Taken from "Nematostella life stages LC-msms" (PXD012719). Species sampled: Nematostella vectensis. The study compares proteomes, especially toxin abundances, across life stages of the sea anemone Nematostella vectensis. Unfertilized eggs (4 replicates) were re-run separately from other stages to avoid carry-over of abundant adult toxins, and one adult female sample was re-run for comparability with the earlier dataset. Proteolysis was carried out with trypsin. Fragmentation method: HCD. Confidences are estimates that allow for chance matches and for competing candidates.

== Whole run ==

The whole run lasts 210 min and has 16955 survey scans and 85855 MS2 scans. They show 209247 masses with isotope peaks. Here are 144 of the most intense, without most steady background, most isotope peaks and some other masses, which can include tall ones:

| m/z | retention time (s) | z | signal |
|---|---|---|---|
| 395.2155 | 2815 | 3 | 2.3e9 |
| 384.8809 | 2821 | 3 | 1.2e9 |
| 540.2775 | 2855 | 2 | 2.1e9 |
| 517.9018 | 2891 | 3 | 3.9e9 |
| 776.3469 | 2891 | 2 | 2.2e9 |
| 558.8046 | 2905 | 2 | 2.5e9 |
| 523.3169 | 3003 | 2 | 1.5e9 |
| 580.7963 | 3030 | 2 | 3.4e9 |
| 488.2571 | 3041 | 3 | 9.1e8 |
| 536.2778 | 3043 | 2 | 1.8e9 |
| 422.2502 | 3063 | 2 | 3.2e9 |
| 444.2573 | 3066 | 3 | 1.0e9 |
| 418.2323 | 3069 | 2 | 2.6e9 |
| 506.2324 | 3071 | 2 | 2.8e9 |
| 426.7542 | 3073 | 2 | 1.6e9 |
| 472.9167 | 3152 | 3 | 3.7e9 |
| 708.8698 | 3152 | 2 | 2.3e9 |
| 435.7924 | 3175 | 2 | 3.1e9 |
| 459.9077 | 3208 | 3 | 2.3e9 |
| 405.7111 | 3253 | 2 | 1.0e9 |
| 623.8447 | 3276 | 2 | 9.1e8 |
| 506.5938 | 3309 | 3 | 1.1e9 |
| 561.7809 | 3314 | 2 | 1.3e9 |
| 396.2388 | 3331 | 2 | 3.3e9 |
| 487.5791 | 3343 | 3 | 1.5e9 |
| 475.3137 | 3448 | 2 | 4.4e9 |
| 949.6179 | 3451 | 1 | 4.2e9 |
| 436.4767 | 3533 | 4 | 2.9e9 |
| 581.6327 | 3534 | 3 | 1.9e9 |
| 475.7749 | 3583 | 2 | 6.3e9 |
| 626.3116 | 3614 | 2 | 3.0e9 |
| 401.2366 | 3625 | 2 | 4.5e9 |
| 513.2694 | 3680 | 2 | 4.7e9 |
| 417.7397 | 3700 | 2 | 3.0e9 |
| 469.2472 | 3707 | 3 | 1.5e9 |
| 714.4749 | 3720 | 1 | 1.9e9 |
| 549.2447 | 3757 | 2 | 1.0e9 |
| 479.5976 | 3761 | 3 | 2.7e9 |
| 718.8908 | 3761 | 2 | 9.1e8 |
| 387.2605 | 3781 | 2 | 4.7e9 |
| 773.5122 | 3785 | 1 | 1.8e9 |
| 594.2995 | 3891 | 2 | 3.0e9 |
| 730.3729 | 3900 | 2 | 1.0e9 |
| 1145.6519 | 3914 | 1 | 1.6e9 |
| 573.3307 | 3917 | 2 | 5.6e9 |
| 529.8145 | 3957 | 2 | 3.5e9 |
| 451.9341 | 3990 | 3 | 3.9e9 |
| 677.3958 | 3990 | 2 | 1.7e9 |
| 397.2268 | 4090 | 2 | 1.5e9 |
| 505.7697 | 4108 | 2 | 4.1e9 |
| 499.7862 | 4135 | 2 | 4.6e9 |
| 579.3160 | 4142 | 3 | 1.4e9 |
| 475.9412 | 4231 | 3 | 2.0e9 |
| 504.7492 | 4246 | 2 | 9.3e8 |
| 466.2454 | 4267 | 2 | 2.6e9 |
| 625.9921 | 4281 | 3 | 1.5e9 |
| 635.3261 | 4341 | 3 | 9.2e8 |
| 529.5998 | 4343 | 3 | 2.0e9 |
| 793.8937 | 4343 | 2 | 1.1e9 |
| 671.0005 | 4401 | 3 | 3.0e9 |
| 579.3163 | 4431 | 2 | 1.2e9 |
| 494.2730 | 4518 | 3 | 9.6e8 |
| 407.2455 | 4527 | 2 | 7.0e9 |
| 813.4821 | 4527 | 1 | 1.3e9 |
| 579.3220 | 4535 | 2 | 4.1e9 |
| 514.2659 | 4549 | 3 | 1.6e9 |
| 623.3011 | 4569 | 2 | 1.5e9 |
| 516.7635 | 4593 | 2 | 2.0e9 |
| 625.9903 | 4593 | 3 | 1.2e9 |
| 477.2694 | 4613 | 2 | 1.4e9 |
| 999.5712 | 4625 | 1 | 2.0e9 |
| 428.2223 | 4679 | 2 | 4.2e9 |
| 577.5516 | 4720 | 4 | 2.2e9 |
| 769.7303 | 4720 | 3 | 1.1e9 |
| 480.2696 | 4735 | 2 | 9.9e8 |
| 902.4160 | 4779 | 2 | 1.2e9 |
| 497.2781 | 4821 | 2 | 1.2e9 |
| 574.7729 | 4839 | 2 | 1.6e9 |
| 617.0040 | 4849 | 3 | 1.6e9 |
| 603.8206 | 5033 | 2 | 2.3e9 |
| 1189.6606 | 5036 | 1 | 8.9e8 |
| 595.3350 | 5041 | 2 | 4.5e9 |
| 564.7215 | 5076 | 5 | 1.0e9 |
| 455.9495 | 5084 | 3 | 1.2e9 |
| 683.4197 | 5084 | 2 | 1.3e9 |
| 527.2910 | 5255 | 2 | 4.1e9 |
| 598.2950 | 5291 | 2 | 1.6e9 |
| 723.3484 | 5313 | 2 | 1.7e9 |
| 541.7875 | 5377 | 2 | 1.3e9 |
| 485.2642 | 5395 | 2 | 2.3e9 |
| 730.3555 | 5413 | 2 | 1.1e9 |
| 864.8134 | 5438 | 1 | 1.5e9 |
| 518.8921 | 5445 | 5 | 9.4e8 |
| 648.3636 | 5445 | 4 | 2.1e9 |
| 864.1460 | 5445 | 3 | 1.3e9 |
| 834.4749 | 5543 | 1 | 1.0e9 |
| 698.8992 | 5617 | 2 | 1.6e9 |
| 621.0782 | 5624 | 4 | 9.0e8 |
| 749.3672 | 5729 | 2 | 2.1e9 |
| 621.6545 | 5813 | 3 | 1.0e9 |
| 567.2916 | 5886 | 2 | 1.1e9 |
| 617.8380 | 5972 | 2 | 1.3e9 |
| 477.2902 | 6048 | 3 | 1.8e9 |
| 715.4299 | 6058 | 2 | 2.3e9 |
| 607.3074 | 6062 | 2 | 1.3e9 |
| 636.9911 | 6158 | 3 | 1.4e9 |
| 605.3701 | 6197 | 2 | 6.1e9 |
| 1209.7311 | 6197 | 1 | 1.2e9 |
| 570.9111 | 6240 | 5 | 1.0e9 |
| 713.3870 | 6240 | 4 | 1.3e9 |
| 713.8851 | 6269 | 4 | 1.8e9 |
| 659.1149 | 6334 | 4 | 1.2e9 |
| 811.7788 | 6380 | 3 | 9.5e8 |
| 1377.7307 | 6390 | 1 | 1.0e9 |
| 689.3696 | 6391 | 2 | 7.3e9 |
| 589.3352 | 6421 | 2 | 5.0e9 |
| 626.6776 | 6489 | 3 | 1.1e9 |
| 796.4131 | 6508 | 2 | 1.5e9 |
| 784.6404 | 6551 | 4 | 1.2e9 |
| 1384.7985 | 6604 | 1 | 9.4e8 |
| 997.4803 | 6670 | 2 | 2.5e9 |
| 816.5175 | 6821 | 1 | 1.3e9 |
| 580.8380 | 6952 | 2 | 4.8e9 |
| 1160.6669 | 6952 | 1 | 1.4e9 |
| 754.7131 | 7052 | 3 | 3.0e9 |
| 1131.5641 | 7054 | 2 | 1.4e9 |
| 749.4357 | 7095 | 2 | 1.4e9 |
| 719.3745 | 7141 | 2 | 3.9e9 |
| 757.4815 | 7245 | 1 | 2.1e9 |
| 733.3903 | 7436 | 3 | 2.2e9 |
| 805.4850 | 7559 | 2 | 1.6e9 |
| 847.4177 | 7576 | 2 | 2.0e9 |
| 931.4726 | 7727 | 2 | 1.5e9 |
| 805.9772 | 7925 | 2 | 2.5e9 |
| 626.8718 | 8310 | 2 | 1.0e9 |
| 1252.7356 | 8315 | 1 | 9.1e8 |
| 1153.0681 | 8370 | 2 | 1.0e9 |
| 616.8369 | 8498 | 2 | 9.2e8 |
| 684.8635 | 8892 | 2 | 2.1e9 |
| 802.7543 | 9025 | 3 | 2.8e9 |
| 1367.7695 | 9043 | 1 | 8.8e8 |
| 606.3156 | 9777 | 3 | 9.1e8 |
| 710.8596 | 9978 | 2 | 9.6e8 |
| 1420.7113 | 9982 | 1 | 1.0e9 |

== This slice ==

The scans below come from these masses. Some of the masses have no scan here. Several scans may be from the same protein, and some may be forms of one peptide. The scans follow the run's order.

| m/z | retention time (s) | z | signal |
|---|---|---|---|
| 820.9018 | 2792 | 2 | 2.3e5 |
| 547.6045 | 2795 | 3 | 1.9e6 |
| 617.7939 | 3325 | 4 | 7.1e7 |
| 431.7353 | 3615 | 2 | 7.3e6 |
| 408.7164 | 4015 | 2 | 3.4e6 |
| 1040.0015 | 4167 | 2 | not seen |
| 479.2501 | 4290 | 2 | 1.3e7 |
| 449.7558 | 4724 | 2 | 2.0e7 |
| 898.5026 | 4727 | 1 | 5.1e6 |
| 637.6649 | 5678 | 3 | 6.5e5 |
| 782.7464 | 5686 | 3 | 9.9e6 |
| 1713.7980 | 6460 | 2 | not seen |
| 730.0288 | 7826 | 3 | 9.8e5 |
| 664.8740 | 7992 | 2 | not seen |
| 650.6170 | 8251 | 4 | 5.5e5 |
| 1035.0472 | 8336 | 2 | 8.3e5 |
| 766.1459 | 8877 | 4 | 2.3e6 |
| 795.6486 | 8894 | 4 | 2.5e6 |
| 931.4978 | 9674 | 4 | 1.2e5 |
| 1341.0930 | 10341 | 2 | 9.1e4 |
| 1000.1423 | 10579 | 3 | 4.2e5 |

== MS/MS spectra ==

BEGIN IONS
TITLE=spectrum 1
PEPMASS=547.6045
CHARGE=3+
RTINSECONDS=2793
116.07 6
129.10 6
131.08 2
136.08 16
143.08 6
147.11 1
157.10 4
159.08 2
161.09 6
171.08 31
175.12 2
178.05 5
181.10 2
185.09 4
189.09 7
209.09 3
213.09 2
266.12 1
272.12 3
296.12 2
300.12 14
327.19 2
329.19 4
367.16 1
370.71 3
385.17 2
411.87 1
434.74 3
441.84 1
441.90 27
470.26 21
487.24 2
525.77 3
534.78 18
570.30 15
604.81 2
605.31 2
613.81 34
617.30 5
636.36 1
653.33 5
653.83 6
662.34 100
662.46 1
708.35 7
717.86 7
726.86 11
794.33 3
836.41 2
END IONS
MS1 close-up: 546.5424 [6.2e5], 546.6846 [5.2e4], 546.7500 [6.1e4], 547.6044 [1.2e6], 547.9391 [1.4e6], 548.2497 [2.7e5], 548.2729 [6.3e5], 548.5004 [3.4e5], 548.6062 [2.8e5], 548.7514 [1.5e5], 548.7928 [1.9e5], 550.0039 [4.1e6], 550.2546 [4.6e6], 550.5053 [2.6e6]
Sequence: STEPSAEAQSPARPGR
Confidence in the match: 99%
Source protein: Uncharacterized protein (NEMVEDRAFT_v1g248025, A7SXZ3)
Fragment annotation: 131.08 [SA-CO internal], 157.10 [PS-CO internal], 159.08 [SA internal], 161.09 [a2], 171.08 [b2-H2O], 175.12 [y1], 185.09 [PS internal], 189.09 [b2], 272.12 [AEA internal], 300.12 [b3-H2O], 327.19 [y6^2+], 329.19 [y3], 370.71 [y7^2+], 385.17 [EPSA internal], 434.74 [y8^2+], 441.90 [y13^3+], 470.26 [y9^2+], 525.77 [y10-H2O^2+], 534.78 [y10^2+], 570.30 [y11^2+], 604.81 [y12-H2O^2+], 605.31 [y12-H2O^2+ M+1], 613.81 [y12^2+], 636.36 [y6-NH3], 653.33 [y13-H2O^2+], 653.83 [y13-NH3^2+], 662.34 [y13^2+], 717.86 [y14-H2O^2+], 726.86 [y14^2+]

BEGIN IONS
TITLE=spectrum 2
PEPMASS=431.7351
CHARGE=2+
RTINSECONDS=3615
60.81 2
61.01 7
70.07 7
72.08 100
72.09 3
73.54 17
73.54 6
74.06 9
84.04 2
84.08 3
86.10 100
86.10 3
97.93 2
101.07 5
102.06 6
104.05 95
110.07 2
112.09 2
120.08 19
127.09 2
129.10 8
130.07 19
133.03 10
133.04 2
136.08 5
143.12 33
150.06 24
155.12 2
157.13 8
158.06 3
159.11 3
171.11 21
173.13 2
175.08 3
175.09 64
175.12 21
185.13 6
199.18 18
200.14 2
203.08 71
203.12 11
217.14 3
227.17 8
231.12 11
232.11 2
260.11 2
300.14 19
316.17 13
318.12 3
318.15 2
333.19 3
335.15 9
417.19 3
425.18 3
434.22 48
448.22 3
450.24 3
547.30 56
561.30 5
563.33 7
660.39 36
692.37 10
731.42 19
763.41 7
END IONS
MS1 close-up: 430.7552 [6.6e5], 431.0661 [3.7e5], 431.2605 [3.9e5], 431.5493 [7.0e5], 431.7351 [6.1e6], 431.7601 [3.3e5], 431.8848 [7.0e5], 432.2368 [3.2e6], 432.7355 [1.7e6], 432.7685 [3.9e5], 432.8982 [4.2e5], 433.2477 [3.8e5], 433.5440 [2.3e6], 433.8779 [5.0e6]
Sequence: MAIIVC[+57.0215]R
Confidence in the match: 99%
Source protein: Uncharacterized protein (NEMVEDRAFT_v1g248025, A7SXZ3)
Fragment annotation: 72.08 [immonium V], 86.10 [immonium L/I], 104.05 [immonium M], 112.09 [immonium R-NH3], 133.04 [immonium C(cam)], 157.13 [AI-CO internal], 175.09 [a2], 175.12 [y1], 185.13 [AI internal], 199.18 [II-CO internal], 203.08 [b2], 227.17 [II internal], 232.11 [VC[+57.0215]-CO internal], 260.11 [VC[+57.0215] internal], 316.17 [b3], 318.12 [y2-NH3], 335.15 [y2], 417.19 [y3-NH3], 434.22 [y3], 547.30 [y4], 660.39 [y5], 731.42 [y6]

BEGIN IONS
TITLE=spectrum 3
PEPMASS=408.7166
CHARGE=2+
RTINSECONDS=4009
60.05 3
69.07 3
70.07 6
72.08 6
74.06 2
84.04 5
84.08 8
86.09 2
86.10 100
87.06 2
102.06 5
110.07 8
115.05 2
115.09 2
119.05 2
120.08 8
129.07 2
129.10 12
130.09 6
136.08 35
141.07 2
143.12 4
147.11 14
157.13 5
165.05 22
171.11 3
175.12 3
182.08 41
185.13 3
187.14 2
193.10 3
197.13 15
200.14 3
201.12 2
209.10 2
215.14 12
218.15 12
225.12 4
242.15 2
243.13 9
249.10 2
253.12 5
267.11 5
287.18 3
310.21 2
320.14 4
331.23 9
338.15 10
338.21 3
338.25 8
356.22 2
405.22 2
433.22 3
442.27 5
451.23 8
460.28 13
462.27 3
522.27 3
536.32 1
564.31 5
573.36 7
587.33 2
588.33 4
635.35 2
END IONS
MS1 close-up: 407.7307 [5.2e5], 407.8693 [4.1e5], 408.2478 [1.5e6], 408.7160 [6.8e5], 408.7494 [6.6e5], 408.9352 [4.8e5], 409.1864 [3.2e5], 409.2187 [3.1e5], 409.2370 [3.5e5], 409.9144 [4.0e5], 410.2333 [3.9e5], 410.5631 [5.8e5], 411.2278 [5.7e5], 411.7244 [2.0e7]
Sequence: VPC[+57.0215]EAIK
Confidence in the match: 40%
Not ruled out: VPC[+57.0215]EIAK 15%; none of these 45%
Source protein: protein acetyllysine N-acetyltransferase (NEMVEDRAFT_v1g136467, A7SX90), if the peptide is right
Fragment annotation (best match): 70.07 [immonium P], 72.08 [immonium V], 84.04 [immonium E-H2O], 84.08 [immonium K-NH3], 86.10 [immonium L/I], 102.06 [immonium E], 129.10 [y1-H2O], 130.09 [y1-NH3], 147.11 [y1], 197.13 [b2], 331.23 [y3], 442.27 [y4-H2O], 460.28 [y4]

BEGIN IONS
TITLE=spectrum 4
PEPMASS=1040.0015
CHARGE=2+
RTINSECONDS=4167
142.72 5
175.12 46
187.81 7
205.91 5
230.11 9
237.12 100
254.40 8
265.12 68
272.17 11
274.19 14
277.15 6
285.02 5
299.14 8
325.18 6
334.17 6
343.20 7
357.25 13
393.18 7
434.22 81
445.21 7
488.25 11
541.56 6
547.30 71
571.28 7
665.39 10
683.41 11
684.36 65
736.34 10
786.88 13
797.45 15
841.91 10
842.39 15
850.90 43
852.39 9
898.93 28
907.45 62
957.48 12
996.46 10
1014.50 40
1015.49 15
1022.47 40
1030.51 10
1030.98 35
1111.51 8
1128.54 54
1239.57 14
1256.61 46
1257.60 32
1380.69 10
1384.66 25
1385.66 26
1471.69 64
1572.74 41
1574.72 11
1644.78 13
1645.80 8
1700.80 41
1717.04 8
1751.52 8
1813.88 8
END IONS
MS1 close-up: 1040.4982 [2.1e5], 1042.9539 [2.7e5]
Sequence: TYIGATSQQNGC[+57.0215]LHLC[+57.0215]VR as its M+1 isotope
Confidence in the match: 99%
Source protein: Uncharacterized protein (NEMVEDRAFT_v1g248025, A7SXZ3)
Fragment annotation: 175.12 [y1], 230.11 [GAT internal], 237.12 [a2], 265.12 [b2], 274.19 [y2], 277.15 [YI internal], 334.17 [YIG internal], 343.20 [IGAT internal], 434.22 [y3], 445.21 [TSQQ internal], 488.25 [b5-H2O], 547.30 [y4], 684.36 [y5], 786.88 [y13^2+], 797.45 [y6], 842.39 [y15-NH3^2+], 850.90 [y15^2+], 898.93 [y16-NH3^2+], 907.45 [y16^2+], 957.48 [y7], 1014.50 [y8], 1030.51 [prec-H2O^2+], 1030.98 [prec-NH3^2+], 1111.51 [y9-NH3], 1128.54 [y9], 1239.57 [y10-NH3], 1256.61 [y10], 1384.66 [y11], 1385.66 [y11 M+1], 1471.69 [y12], 1572.74 [y13], 1644.78 [b15], 1700.80 [y15], 1813.88 [y16]

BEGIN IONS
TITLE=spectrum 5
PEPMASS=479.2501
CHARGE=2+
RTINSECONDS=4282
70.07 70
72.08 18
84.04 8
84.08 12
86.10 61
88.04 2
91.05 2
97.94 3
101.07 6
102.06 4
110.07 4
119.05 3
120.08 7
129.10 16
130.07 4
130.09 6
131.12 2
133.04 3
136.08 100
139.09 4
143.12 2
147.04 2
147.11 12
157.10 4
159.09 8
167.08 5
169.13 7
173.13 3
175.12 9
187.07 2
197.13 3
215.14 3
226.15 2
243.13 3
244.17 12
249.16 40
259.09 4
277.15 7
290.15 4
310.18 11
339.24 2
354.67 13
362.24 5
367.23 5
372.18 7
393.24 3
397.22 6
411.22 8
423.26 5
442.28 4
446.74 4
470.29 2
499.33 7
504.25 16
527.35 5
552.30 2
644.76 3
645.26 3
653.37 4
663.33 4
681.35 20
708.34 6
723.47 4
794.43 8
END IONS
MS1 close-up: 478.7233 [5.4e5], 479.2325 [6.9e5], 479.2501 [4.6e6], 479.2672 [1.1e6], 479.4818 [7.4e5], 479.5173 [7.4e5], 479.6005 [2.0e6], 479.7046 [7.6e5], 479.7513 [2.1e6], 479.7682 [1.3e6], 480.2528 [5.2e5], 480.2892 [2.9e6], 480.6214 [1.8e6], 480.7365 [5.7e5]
Sequence: YLEEIYK
Confidence in the match: 50%
Not ruled out: YLEELYK 50%
Source protein: Ribosomal protein L15 (NEMVEDRAFT_v1g194235, A7SWD4)
Fragment annotation (best match): 84.04 [immonium E-H2O], 84.08 [immonium K-NH3], 86.10 [immonium L/I], 102.06 [immonium E], 129.10 [y1-H2O], 130.09 [y1-NH3], 136.08 [immonium Y], 147.11 [y1], 215.14 [LE-CO internal], 243.13 [LE internal], 249.16 [a2], 259.09 [EE internal], 277.15 [b2], 310.18 [y2], 372.18 [LEE internal], 423.26 [y3], 552.30 [y4], 663.33 [y5-H2O], 681.35 [y5], 794.43 [y6]

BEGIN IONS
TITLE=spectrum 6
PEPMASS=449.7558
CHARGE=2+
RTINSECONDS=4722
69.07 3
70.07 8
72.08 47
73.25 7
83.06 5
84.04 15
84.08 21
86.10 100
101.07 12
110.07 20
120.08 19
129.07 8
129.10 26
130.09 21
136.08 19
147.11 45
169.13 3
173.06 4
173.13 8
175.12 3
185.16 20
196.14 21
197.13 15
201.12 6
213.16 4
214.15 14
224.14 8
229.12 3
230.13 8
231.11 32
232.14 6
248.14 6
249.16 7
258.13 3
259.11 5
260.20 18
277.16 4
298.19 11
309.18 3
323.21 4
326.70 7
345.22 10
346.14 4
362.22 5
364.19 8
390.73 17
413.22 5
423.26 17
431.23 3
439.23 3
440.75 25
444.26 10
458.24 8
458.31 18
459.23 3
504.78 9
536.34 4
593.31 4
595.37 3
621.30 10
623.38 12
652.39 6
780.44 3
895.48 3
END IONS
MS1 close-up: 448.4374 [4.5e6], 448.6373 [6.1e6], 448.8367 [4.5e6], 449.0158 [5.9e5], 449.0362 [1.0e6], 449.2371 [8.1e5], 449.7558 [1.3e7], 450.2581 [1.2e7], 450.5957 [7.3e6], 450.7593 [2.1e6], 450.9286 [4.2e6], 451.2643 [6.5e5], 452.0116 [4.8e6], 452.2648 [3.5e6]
Sequence: QFSLYIK
Confidence in the match: 99%
Source protein: Large ribosomal subunit protein uL18 (NEMVEDRAFT_v1g236834, A7S1I9)
Fragment annotation: 84.04 [immonium Q-NH3], 84.08 [immonium K-NH3], 86.10 [immonium L/I], 101.07 [a1], 120.08 [immonium F], 129.10 [y1-H2O], 130.09 [y1-NH3], 136.08 [immonium Y], 147.11 [y1], 173.13 [SL-CO internal], 201.12 [SL internal], 248.14 [a2], 249.16 [LY-CO internal], 258.13 [b2-H2O], 259.11 [b2-NH3], 260.20 [y2], 277.16 [LY internal], 346.14 [b3-NH3], 364.19 [SLY internal], 423.26 [y3], 440.75 [prec-H2O^2+], 458.24 [b4-H2O], 536.34 [y4], 621.30 [b5-H2O], 623.38 [y5]
Apparently also in the isolation window: QIVIDGAGHLLGR, charge 3, m/z 450.26; its peaks: 175.12 [y1], 232.14 [y2], 345.22 [y3], 458.31 [y4], 595.37 [y5], 652.39 [y6], 780.44 [y8]

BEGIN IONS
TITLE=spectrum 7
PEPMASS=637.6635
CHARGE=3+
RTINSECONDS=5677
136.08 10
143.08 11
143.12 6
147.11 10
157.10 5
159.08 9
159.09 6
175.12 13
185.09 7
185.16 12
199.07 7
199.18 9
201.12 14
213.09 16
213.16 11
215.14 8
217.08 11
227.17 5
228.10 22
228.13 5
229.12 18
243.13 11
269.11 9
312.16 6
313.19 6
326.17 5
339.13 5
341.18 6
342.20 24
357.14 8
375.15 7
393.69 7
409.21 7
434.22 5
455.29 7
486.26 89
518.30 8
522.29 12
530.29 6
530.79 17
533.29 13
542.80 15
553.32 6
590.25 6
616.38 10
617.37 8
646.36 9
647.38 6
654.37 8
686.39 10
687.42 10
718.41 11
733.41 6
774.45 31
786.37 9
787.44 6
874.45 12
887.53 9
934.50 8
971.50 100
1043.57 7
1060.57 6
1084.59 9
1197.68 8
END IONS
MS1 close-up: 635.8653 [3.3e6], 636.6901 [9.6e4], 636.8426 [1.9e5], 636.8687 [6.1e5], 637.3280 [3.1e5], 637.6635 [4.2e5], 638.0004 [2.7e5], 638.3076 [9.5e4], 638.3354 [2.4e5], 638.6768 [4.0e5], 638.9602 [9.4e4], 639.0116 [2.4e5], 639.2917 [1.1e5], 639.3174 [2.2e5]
Sequence: GTAEGVHSPLDLSIVVC[+57.0215]R as its M+1 isotope
Confidence in the match: 85%
Not ruled out: none of these 15%
Source protein: Calpain catalytic domain-containing protein (NEMVEDRAFT_v1g169580, A7SE78)
Fragment annotation: 159.08 [b2], 175.12 [y1], 434.22 [y3], 533.29 [y4], 646.36 [y5], 733.41 [y6]

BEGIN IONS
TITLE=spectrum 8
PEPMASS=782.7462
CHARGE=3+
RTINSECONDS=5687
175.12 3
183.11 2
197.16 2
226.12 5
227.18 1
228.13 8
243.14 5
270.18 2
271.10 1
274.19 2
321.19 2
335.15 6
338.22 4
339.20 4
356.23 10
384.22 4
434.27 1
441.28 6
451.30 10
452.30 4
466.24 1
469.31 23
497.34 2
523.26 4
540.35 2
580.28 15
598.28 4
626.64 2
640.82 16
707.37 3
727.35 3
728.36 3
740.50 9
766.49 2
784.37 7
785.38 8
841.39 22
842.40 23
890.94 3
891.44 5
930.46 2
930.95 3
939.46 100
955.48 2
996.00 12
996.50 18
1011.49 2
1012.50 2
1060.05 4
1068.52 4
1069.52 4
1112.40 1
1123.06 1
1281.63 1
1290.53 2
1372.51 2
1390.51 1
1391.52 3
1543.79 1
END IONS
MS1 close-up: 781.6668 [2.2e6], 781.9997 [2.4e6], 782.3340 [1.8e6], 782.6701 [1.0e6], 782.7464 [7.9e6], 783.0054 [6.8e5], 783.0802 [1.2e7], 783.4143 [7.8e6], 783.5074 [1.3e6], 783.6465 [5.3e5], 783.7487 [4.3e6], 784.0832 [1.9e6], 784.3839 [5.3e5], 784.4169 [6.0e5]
Sequence: INKLPGSLQDIRELAYAEC[+57.0215]R
Confidence in the match: 40%
Not ruled out: none of these 60%
Fragment annotation: 175.12 [y1], 228.13 [b2], 243.14 [NK internal], 335.15 [y2], 338.22 [b3-H2O], 339.20 [b3-NH3], 356.23 [b3], 451.30 [b4-H2O], 469.31 [b4], 598.28 [PGSLQD internal], 640.82 [y10^2+], 890.94 [y15^2+], 891.44 [y15^2+ M+1], 930.46 [y16-H2O^2+], 930.95 [y16-NH3^2+], 939.46 [y16^2+], 996.00 [y17^2+], 996.50 [y17^2+ M+1], 1060.05 [y18^2+]

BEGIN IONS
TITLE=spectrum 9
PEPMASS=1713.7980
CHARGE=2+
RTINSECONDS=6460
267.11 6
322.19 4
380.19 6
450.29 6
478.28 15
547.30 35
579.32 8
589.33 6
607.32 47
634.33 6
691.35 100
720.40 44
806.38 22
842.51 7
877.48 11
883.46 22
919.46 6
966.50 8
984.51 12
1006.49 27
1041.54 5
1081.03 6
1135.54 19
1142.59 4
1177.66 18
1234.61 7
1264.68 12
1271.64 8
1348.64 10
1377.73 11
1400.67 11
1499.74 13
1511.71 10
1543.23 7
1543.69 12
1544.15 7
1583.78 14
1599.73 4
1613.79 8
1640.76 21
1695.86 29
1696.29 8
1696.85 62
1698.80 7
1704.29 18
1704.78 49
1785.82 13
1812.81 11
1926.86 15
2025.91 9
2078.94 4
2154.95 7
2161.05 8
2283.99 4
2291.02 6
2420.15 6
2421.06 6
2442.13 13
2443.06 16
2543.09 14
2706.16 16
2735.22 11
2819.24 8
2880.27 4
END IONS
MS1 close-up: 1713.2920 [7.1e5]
Sequence: LNLHEIYTGTEEVNGDEYNVESIDGSPGAFR as its M+1 isotope
Confidence in the match: 99%
Source protein: Large ribosomal subunit protein uL18 (NEMVEDRAFT_v1g236834, A7S1I9)
Fragment annotation: 267.11 [HE internal], 322.19 [y2], 380.19 [LHE internal], 478.28 [b4], 547.30 [y5], 579.32 [a5], 607.32 [b5], 634.33 [y6], 691.35 [y7], 720.40 [b6], 806.38 [y8], 883.46 [b7], 919.46 [y9], 966.50 [b8-H2O], 984.51 [b8], 1006.49 [y10], 1041.54 [b9], 1135.54 [y11], 1142.59 [b10], 1234.61 [y12], 1271.64 [b11], 1348.64 [y13], 1400.67 [b12], 1499.74 [b13], 1511.71 [y14], 1543.69 [b29-H2O^2+], 1599.73 [y29^2+], 1613.79 [b14], 1640.76 [y15], 1704.29 [prec-H2O^2+], 1704.78 [prec-NH3^2+], 1785.82 [b16], 1812.81 [y17], 1926.86 [y18], 2025.91 [y19], 2154.95 [y20], 2283.99 [y21], 2291.02 [b20], 2543.09 [y24], 2706.16 [y25], 2735.22 [b24], 2819.24 [y26]

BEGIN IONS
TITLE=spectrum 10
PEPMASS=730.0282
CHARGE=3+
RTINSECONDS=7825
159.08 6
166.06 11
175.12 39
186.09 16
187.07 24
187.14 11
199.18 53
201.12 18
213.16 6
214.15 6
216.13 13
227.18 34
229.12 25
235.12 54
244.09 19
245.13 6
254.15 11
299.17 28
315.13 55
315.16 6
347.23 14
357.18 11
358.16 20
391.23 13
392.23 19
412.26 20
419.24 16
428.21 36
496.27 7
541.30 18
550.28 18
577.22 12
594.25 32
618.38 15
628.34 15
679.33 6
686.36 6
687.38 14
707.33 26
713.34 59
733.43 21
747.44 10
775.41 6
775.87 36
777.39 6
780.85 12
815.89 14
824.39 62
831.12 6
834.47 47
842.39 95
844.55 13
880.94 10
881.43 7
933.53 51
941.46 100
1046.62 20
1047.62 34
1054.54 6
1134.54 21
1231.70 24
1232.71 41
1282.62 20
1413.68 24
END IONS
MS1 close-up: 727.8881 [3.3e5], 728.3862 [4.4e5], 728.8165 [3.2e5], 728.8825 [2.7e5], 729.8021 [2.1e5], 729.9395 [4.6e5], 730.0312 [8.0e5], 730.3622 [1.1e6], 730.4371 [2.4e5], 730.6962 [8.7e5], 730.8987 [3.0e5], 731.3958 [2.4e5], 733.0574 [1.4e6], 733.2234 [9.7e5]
Sequence: ADQLIPHMNNIVEYMLMR
Confidence in the match: 99%
Source protein: Importin N-terminal domain-containing protein (NEMVEDRAFT_v1g243273, A7S6U9)
Fragment annotation: 159.08 [a2], 175.12 [y1], 187.07 [b2], 199.18 [LI-CO internal], 201.12 [VE-CO internal], 213.16 [IV internal], 227.18 [LI internal], 229.12 [VE internal], 235.12 [PH internal], 244.09 [DQ internal], 315.13 [b3], 357.18 [y5^2+], 419.24 [y3], 428.21 [b4], 541.30 [b5], 550.28 [y4], 594.25 [PHMNN internal], 707.33 [y11^2+], 713.34 [y5], 775.41 [b7], 775.87 [y12^2+], 815.89 [y13-NH3^2+], 824.39 [y13^2+], 842.39 [y6], 880.94 [y14^2+], 941.46 [y7], 1054.54 [y8], 1134.54 [b10], 1282.62 [y10], 1413.68 [y11]

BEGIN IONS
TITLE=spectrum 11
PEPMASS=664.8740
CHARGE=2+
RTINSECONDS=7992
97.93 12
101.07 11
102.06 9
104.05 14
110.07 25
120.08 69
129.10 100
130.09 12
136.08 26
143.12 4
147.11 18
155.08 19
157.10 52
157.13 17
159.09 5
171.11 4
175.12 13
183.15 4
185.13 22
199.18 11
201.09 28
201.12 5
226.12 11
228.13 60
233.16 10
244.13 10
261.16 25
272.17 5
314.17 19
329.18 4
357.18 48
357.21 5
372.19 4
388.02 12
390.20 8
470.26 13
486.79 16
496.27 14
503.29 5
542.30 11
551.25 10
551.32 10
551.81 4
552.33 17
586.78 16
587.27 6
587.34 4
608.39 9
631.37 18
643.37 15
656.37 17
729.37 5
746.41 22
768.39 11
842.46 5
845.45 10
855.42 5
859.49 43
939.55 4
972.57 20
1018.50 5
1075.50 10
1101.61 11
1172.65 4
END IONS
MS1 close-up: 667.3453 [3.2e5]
Sequence: [+43.0058]-LAEIIDKIENK
Confidence in the match: 90%
Source protein: Uncharacterized protein (NEMVEDRAFT_v1g248025, A7SXZ3)
Fragment annotation: 102.06 [immonium E], 129.10 [a1], 130.09 [y1-NH3], 147.11 [y1], 157.10 [b1], 201.09 [AE internal], 228.13 [b2], 244.13 [y2-NH3], 261.16 [y2], 314.17 [AEI internal], 329.18 [a3], 357.18 [b3], 357.21 [IDK internal], 372.19 [y3-H2O], 390.20 [y3], 470.26 [b4], 486.79 [y8^2+], 503.29 [y4], 542.30 [y9-H2O^2+], 631.37 [y5], 656.37 [prec-NH3^2+], 729.37 [y6-NH3], 746.41 [y6], 842.46 [y7-NH3], 859.49 [y7], 939.55 [b8], 972.57 [y8], 1101.61 [y9], 1172.65 [y10]

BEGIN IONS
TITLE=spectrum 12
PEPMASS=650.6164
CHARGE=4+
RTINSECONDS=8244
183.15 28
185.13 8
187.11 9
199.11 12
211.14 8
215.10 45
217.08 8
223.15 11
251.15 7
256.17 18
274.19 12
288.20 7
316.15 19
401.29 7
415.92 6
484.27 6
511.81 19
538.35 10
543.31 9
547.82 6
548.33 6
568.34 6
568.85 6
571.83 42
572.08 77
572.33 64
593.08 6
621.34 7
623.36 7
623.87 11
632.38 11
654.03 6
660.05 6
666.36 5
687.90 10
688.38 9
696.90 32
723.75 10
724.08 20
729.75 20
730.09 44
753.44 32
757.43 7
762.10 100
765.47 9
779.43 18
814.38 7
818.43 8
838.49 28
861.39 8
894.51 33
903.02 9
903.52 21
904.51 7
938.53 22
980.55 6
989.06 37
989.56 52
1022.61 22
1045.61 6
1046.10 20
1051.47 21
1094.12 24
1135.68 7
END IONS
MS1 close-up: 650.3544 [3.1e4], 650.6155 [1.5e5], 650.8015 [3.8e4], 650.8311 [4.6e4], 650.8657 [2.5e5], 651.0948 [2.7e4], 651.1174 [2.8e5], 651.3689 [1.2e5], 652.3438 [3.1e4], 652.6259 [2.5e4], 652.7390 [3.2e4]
Sequence: VDTPPLTAEGLLEQIKENIHLLR
Confidence in the match: 99%
Source protein: 39S ribosomal protein L41, mitochondrial (NEMVEDRAFT_v1g233671, A7SWI0)
Fragment annotation: 183.15 [PL-CO internal], 187.11 [a2], 199.11 [TP internal], 211.14 [PL internal], 215.10 [b2], 217.08 [DT internal], 223.15 [IH-CO internal], 251.15 [IH internal], 288.20 [y2], 316.15 [b3], 401.29 [y3], 484.27 [LLEQ internal], 511.81 [y8^2+], 538.35 [y4], 568.34 [y9^2+], 571.83 [y20^4+], 572.08 [y20^4+ M+1], 572.33 [y20^4+ M+2], 623.87 [y10-NH3^2+], 632.38 [y10^2+], 687.90 [y11-H2O^2+], 688.38 [y11-NH3^2+], 696.90 [y11^2+], 729.75 [y19^3+], 753.44 [y12^2+], 762.10 [y20^3+], 765.47 [y6], 838.49 [y14^2+], 894.51 [y7], 903.02 [y15^2+], 938.53 [y16^2+], 980.55 [y17-NH3^2+], 989.06 [y17^2+], 989.56 [y17^2+ M+1], 1022.61 [y8], 1045.61 [y18^2+], 1094.12 [y19^2+]

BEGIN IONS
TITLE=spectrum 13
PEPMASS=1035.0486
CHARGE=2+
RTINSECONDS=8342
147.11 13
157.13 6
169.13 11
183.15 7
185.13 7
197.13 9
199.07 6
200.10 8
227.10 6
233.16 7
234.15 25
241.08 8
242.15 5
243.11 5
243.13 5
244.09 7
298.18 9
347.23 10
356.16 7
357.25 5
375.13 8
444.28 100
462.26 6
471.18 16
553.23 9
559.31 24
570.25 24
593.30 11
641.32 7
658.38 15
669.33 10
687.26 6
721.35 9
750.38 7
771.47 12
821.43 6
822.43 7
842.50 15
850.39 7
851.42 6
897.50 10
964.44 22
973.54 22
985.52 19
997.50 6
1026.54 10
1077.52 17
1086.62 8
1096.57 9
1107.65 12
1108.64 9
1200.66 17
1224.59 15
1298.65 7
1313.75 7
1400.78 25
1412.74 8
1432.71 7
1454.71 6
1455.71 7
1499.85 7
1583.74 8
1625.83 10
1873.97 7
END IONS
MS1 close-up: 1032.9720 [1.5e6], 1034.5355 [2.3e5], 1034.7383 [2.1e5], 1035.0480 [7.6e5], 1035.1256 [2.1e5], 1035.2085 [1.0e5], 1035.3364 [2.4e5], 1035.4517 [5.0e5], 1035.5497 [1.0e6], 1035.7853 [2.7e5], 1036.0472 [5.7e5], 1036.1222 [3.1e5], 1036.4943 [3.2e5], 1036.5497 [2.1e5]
Sequence: VPSGNDVSLNIMAIVDPLSK
Confidence in the match: 99%
Source protein: Uncharacterized protein (NEMVEDRAFT_v1g16611, A7SWX9)
Fragment annotation: 147.11 [y1], 157.13 [AI-CO internal], 169.13 [a2], 185.13 [AI internal], 197.13 [b2], 234.15 [y2], 298.18 [PLS internal], 347.23 [y3], 356.16 [PSGN internal], 444.28 [y4], 471.18 [PSGND internal], 553.23 [b6-NH3], 559.31 [y5], 570.25 [b6], 641.32 [a7], 658.38 [y6], 669.33 [b7], 771.47 [y7], 842.50 [y8], 851.42 [b9-H2O], 973.54 [y9], 985.52 [y19^2+], 1026.54 [prec-NH3^2+], 1086.62 [y10], 1096.57 [b11], 1200.66 [y11], 1298.65 [b13], 1313.75 [y12], 1400.78 [y13], 1499.85 [y14], 1625.83 [b16]

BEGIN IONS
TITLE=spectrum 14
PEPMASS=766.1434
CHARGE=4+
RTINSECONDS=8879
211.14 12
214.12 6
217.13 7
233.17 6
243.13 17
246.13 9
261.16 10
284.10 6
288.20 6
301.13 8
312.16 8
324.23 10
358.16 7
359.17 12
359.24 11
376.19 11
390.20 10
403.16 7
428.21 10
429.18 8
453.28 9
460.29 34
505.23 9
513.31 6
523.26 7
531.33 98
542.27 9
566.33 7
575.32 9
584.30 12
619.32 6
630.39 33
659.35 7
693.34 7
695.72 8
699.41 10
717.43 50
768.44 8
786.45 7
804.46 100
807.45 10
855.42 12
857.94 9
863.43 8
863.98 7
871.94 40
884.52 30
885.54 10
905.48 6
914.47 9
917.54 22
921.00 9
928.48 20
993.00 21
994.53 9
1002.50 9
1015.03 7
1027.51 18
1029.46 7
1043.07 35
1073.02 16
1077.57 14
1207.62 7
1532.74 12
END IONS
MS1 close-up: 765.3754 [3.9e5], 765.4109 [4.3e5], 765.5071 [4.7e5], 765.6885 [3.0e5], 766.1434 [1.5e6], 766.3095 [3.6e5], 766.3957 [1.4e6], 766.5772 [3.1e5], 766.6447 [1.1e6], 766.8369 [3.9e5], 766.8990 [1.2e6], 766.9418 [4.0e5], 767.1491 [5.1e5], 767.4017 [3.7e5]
Sequence: WNQLKDEDKDLFPLLEC[+57.0215]LSSVATALR
Confidence in the match: 99%
Source protein: Importin N-terminal domain-containing protein (NEMVEDRAFT_v1g243273, A7S6U9)
Fragment annotation: 211.14 [PL internal], 233.17 [LF-CO internal], 243.13 [LE internal], 261.16 [LF internal], 284.10 [b2-NH3], 288.20 [y2], 301.13 [b2], 324.23 [PLL internal], 359.24 [y3], 376.19 [DLF internal], 403.16 [LEC[+57.0215] internal], 429.18 [b3], 460.29 [y4], 531.33 [y5], 542.27 [b4], 619.32 [b15^3+], 630.39 [y6], 693.34 [b11^2+], 699.41 [y7-H2O], 717.43 [y7], 786.45 [y8-H2O], 804.46 [y8], 863.43 [b14-NH3^2+], 871.94 [b14^2+], 917.54 [y9], 928.48 [b15^2+], 993.00 [b16^2+], 1029.46 [b8], 1073.02 [b17^2+], 1077.57 [y10], 1532.74 [b12]

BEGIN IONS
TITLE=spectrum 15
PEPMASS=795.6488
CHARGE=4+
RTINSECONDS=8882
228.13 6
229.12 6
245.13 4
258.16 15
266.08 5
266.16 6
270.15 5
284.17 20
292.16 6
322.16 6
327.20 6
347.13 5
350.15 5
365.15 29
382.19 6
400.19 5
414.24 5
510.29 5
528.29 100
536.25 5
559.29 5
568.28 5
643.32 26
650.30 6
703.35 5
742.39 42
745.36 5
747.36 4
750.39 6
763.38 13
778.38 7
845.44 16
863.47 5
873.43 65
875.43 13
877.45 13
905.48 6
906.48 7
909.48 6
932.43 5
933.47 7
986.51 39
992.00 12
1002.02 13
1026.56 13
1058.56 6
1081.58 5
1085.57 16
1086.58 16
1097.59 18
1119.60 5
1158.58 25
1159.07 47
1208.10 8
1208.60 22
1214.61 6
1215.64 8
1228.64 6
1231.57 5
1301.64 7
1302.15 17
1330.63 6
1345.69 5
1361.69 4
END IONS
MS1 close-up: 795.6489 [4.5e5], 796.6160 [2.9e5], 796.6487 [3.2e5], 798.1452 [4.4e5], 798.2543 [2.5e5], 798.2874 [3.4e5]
Sequence: VLNSYWVGQDSIYKYFEVIMVDPFHK as its M+2 isotope
Confidence in the match: 90%
Not ruled out: VLNSYWVGQ[+0.9840]DSIYKYFEVIMVDPFHK as its M+1 isotope 5%
Source protein: Ribosomal protein L15 (NEMVEDRAFT_v1g194235, A7SWD4)
Fragment annotation (best match): 228.13 [LN internal], 229.12 [EV internal], 245.13 [IM internal], 266.16 [y2-H2O], 284.17 [y2], 292.16 [YK internal], 322.16 [YW-CO internal], 327.20 [b3], 347.13 [NSY-H2O internal], 350.15 [YW internal], 365.15 [NSY internal], 382.19 [PFH internal], 414.24 [b4], 510.29 [y4-H2O], 528.29 [y4], 559.29 [b5-H2O], 568.28 [KYFE internal], 643.32 [y5], 742.39 [y6], 763.38 [b6], 873.43 [y7], 986.51 [y8], 1085.57 [y9], 1086.58 [y9 M+1], 1158.58 [y19^2+], 1159.07 [y19^2+ M+1], 1208.10 [y20^2+], 1208.60 [y20^2+ M+1], 1214.61 [y10], 1231.57 [b11-H2O], 1361.69 [y11]

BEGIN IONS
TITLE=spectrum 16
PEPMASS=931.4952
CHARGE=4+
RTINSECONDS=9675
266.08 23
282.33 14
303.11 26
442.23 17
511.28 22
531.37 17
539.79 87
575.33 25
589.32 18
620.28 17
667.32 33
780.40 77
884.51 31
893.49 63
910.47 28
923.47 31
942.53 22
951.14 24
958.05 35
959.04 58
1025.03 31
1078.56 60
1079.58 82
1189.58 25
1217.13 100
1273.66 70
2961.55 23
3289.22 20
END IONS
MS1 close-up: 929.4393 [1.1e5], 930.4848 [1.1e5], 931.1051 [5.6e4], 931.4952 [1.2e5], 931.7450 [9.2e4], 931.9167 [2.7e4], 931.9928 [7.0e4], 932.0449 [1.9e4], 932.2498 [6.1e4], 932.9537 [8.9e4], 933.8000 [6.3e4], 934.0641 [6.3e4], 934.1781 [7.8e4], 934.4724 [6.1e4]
Sequence: NPRPSDIIQGVLGDC[+57.0215]WFLSSLAVLAERPELLEK
Confidence in the match: 90%
Source protein: Calpain catalytic domain-containing protein (NEMVEDRAFT_v1g169580, A7SE78)
Fragment annotation: 511.28 [b9^2+], 539.79 [b10^2+], 589.32 [b11^2+], 667.32 [b6], 780.40 [b7], 884.51 [y7], 893.49 [b8], 958.05 [y17^2+], 1078.56 [b10], 1217.13 [y21^2+], 1273.66 [y22^2+]

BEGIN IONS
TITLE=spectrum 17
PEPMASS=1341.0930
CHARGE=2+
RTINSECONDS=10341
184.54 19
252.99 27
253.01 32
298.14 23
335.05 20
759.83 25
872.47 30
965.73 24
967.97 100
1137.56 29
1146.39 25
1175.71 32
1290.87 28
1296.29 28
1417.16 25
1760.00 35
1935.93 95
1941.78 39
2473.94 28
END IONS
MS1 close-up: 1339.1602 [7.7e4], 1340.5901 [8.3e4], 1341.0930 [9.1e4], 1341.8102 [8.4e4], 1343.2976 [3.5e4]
Sequence: none found

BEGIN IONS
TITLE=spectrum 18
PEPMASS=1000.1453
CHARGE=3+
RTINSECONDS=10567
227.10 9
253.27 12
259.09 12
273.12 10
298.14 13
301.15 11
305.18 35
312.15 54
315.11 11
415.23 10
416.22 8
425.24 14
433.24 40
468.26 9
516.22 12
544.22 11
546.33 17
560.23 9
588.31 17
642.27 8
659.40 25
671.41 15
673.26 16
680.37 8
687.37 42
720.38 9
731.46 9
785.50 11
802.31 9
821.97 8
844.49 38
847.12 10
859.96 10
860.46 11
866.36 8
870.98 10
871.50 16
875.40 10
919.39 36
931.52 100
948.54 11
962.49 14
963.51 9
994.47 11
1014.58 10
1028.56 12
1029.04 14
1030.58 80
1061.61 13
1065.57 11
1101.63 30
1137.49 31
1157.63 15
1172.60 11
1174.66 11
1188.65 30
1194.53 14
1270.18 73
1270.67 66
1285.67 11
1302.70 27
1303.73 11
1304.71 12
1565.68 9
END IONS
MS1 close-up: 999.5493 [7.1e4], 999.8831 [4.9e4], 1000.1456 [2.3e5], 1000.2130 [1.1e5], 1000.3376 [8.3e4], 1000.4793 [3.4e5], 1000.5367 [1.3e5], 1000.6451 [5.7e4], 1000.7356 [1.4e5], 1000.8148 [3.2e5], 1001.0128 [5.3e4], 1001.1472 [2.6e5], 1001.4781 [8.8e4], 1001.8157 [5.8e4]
Sequence: EMGPFEEVFAGLEEMNSAVSNALIQSAK
Confidence in the match: 99%
Source protein: Uncharacterized protein (NEMVEDRAFT_v1g248025, A7SXZ3)
Fragment annotation: 259.09 [EE internal], 273.12 [NSA internal], 301.15 [VSN internal], 305.18 [y3], 415.23 [y4-H2O], 416.22 [y4-NH3], 433.24 [y4], 544.22 [b5-H2O], 546.33 [y5], 659.40 [y6], 673.26 [b6-H2O], 802.31 [b7-H2O], 844.49 [y8], 919.39 [b8], 931.52 [y9], 994.47 [prec-NH3^3+], 1030.58 [y10], 1101.63 [y11], 1137.49 [b10], 1188.65 [y12], 1194.53 [b11], 1285.67 [y13-NH3], 1302.70 [y13], 1565.68 [b14]

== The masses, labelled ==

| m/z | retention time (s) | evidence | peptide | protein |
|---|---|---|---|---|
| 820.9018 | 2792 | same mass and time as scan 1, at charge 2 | STEPSAEAQSPARPGR | Uncharacterized protein (A7SXZ3) |
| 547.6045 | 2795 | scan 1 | STEPSAEAQSPARPGR | Uncharacterized protein (A7SXZ3) |
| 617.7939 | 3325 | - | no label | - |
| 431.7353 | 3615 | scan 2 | MAIIVC[+57.0215]R | Uncharacterized protein (A7SXZ3) |
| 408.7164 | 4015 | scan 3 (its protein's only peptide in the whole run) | VPC[+57.0215]EAIK (only a guess) | protein acetyllysine N-acetyltransferase (A7SX90), if the peptide is right (rests on one peptide) |
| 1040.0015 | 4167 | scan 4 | TYIGATSQQNGC[+57.0215]LHLC[+57.0215]VR as its M+1 isotope | Uncharacterized protein (A7SXZ3) |
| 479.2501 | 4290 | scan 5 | YLEEIYK (I or L uncertain) | Ribosomal protein L15 (A7SWD4) |
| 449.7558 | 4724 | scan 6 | QFSLYIK | Large ribosomal subunit protein uL18 (A7S1I9) |
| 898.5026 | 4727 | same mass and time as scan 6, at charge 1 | QFSLYIK | Large ribosomal subunit protein uL18 (A7S1I9) |
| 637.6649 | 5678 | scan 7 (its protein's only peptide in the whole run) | GTAEGVHSPLDLSIVVC[+57.0215]R as its M+1 isotope | Calpain catalytic domain-containing protein (A7SE78) (rests on one peptide) |
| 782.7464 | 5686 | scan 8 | INKLPGSLQDIRELAYAEC[+57.0215]R (only a guess) | - |
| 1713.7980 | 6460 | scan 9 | LNLHEIYTGTEEVNGDEYNVESIDGSPGAFR as its M+1 isotope | Large ribosomal subunit protein uL18 (A7S1I9) |
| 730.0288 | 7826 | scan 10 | ADQLIPHMNNIVEYMLMR | Importin N-terminal domain-containing protein (A7S6U9) |
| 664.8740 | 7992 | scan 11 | [+43.0058]-LAEIIDKIENK | Uncharacterized protein (A7SXZ3) |
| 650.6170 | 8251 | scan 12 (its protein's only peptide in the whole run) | VDTPPLTAEGLLEQIKENIHLLR | 39S ribosomal protein L41, mitochondrial (A7SWI0) (rests on one peptide) |
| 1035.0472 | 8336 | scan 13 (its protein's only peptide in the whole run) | VPSGNDVSLNIMAIVDPLSK | Uncharacterized protein (A7SWX9) (rests on one peptide) |
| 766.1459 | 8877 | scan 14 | WNQLKDEDKDLFPLLEC[+57.0215]LSSVATALR | Importin N-terminal domain-containing protein (A7S6U9) |
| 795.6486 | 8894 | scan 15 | VLNSYWVGQDSIYKYFEVIMVDPFHK as its M+2 isotope | Ribosomal protein L15 (A7SWD4) |
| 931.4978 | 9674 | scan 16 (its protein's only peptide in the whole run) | NPRPSDIIQGVLGDC[+57.0215]WFLSSLAVLAERPELLEK | Calpain catalytic domain-containing protein (A7SE78) (rests on one peptide) |
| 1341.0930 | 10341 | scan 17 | no label | - |
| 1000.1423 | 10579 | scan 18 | EMGPFEEVFAGLEEMNSAVSNALIQSAK | Uncharacterized protein (A7SXZ3) |

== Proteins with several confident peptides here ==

- Scans 1, 2, 4, 11 and 18: 5 peptides of Uncharacterized protein (NEMVEDRAFT_v1g248025, A7SXZ3). These scans cover residues 71-98, 145-160, 193-203, 221-227 and 245-262 of its 319 residues.
- Scans 5 and 15: 2 peptides of Ribosomal protein L15 (NEMVEDRAFT_v1g194235, A7SWD4). These scans cover residues 6-12 and 115-140 of its 204 residues.
- Scans 6 and 9: 2 peptides of Large ribosomal subunit protein uL18 (NEMVEDRAFT_v1g236834, A7S1I9). These scans cover residues 113-143 and 222-228 of its 296 residues.
- Scans 7 and 16: 2 peptides of Calpain catalytic domain-containing protein (NEMVEDRAFT_v1g169580, A7SE78). These scans cover residues 94-126 and 394-411 of its 633 residues.
- Scans 10 and 14: 2 peptides of Importin N-terminal domain-containing protein (NEMVEDRAFT_v1g243273, A7S6U9). These scans cover residues 245-262 and 569-594 of its 886 residues.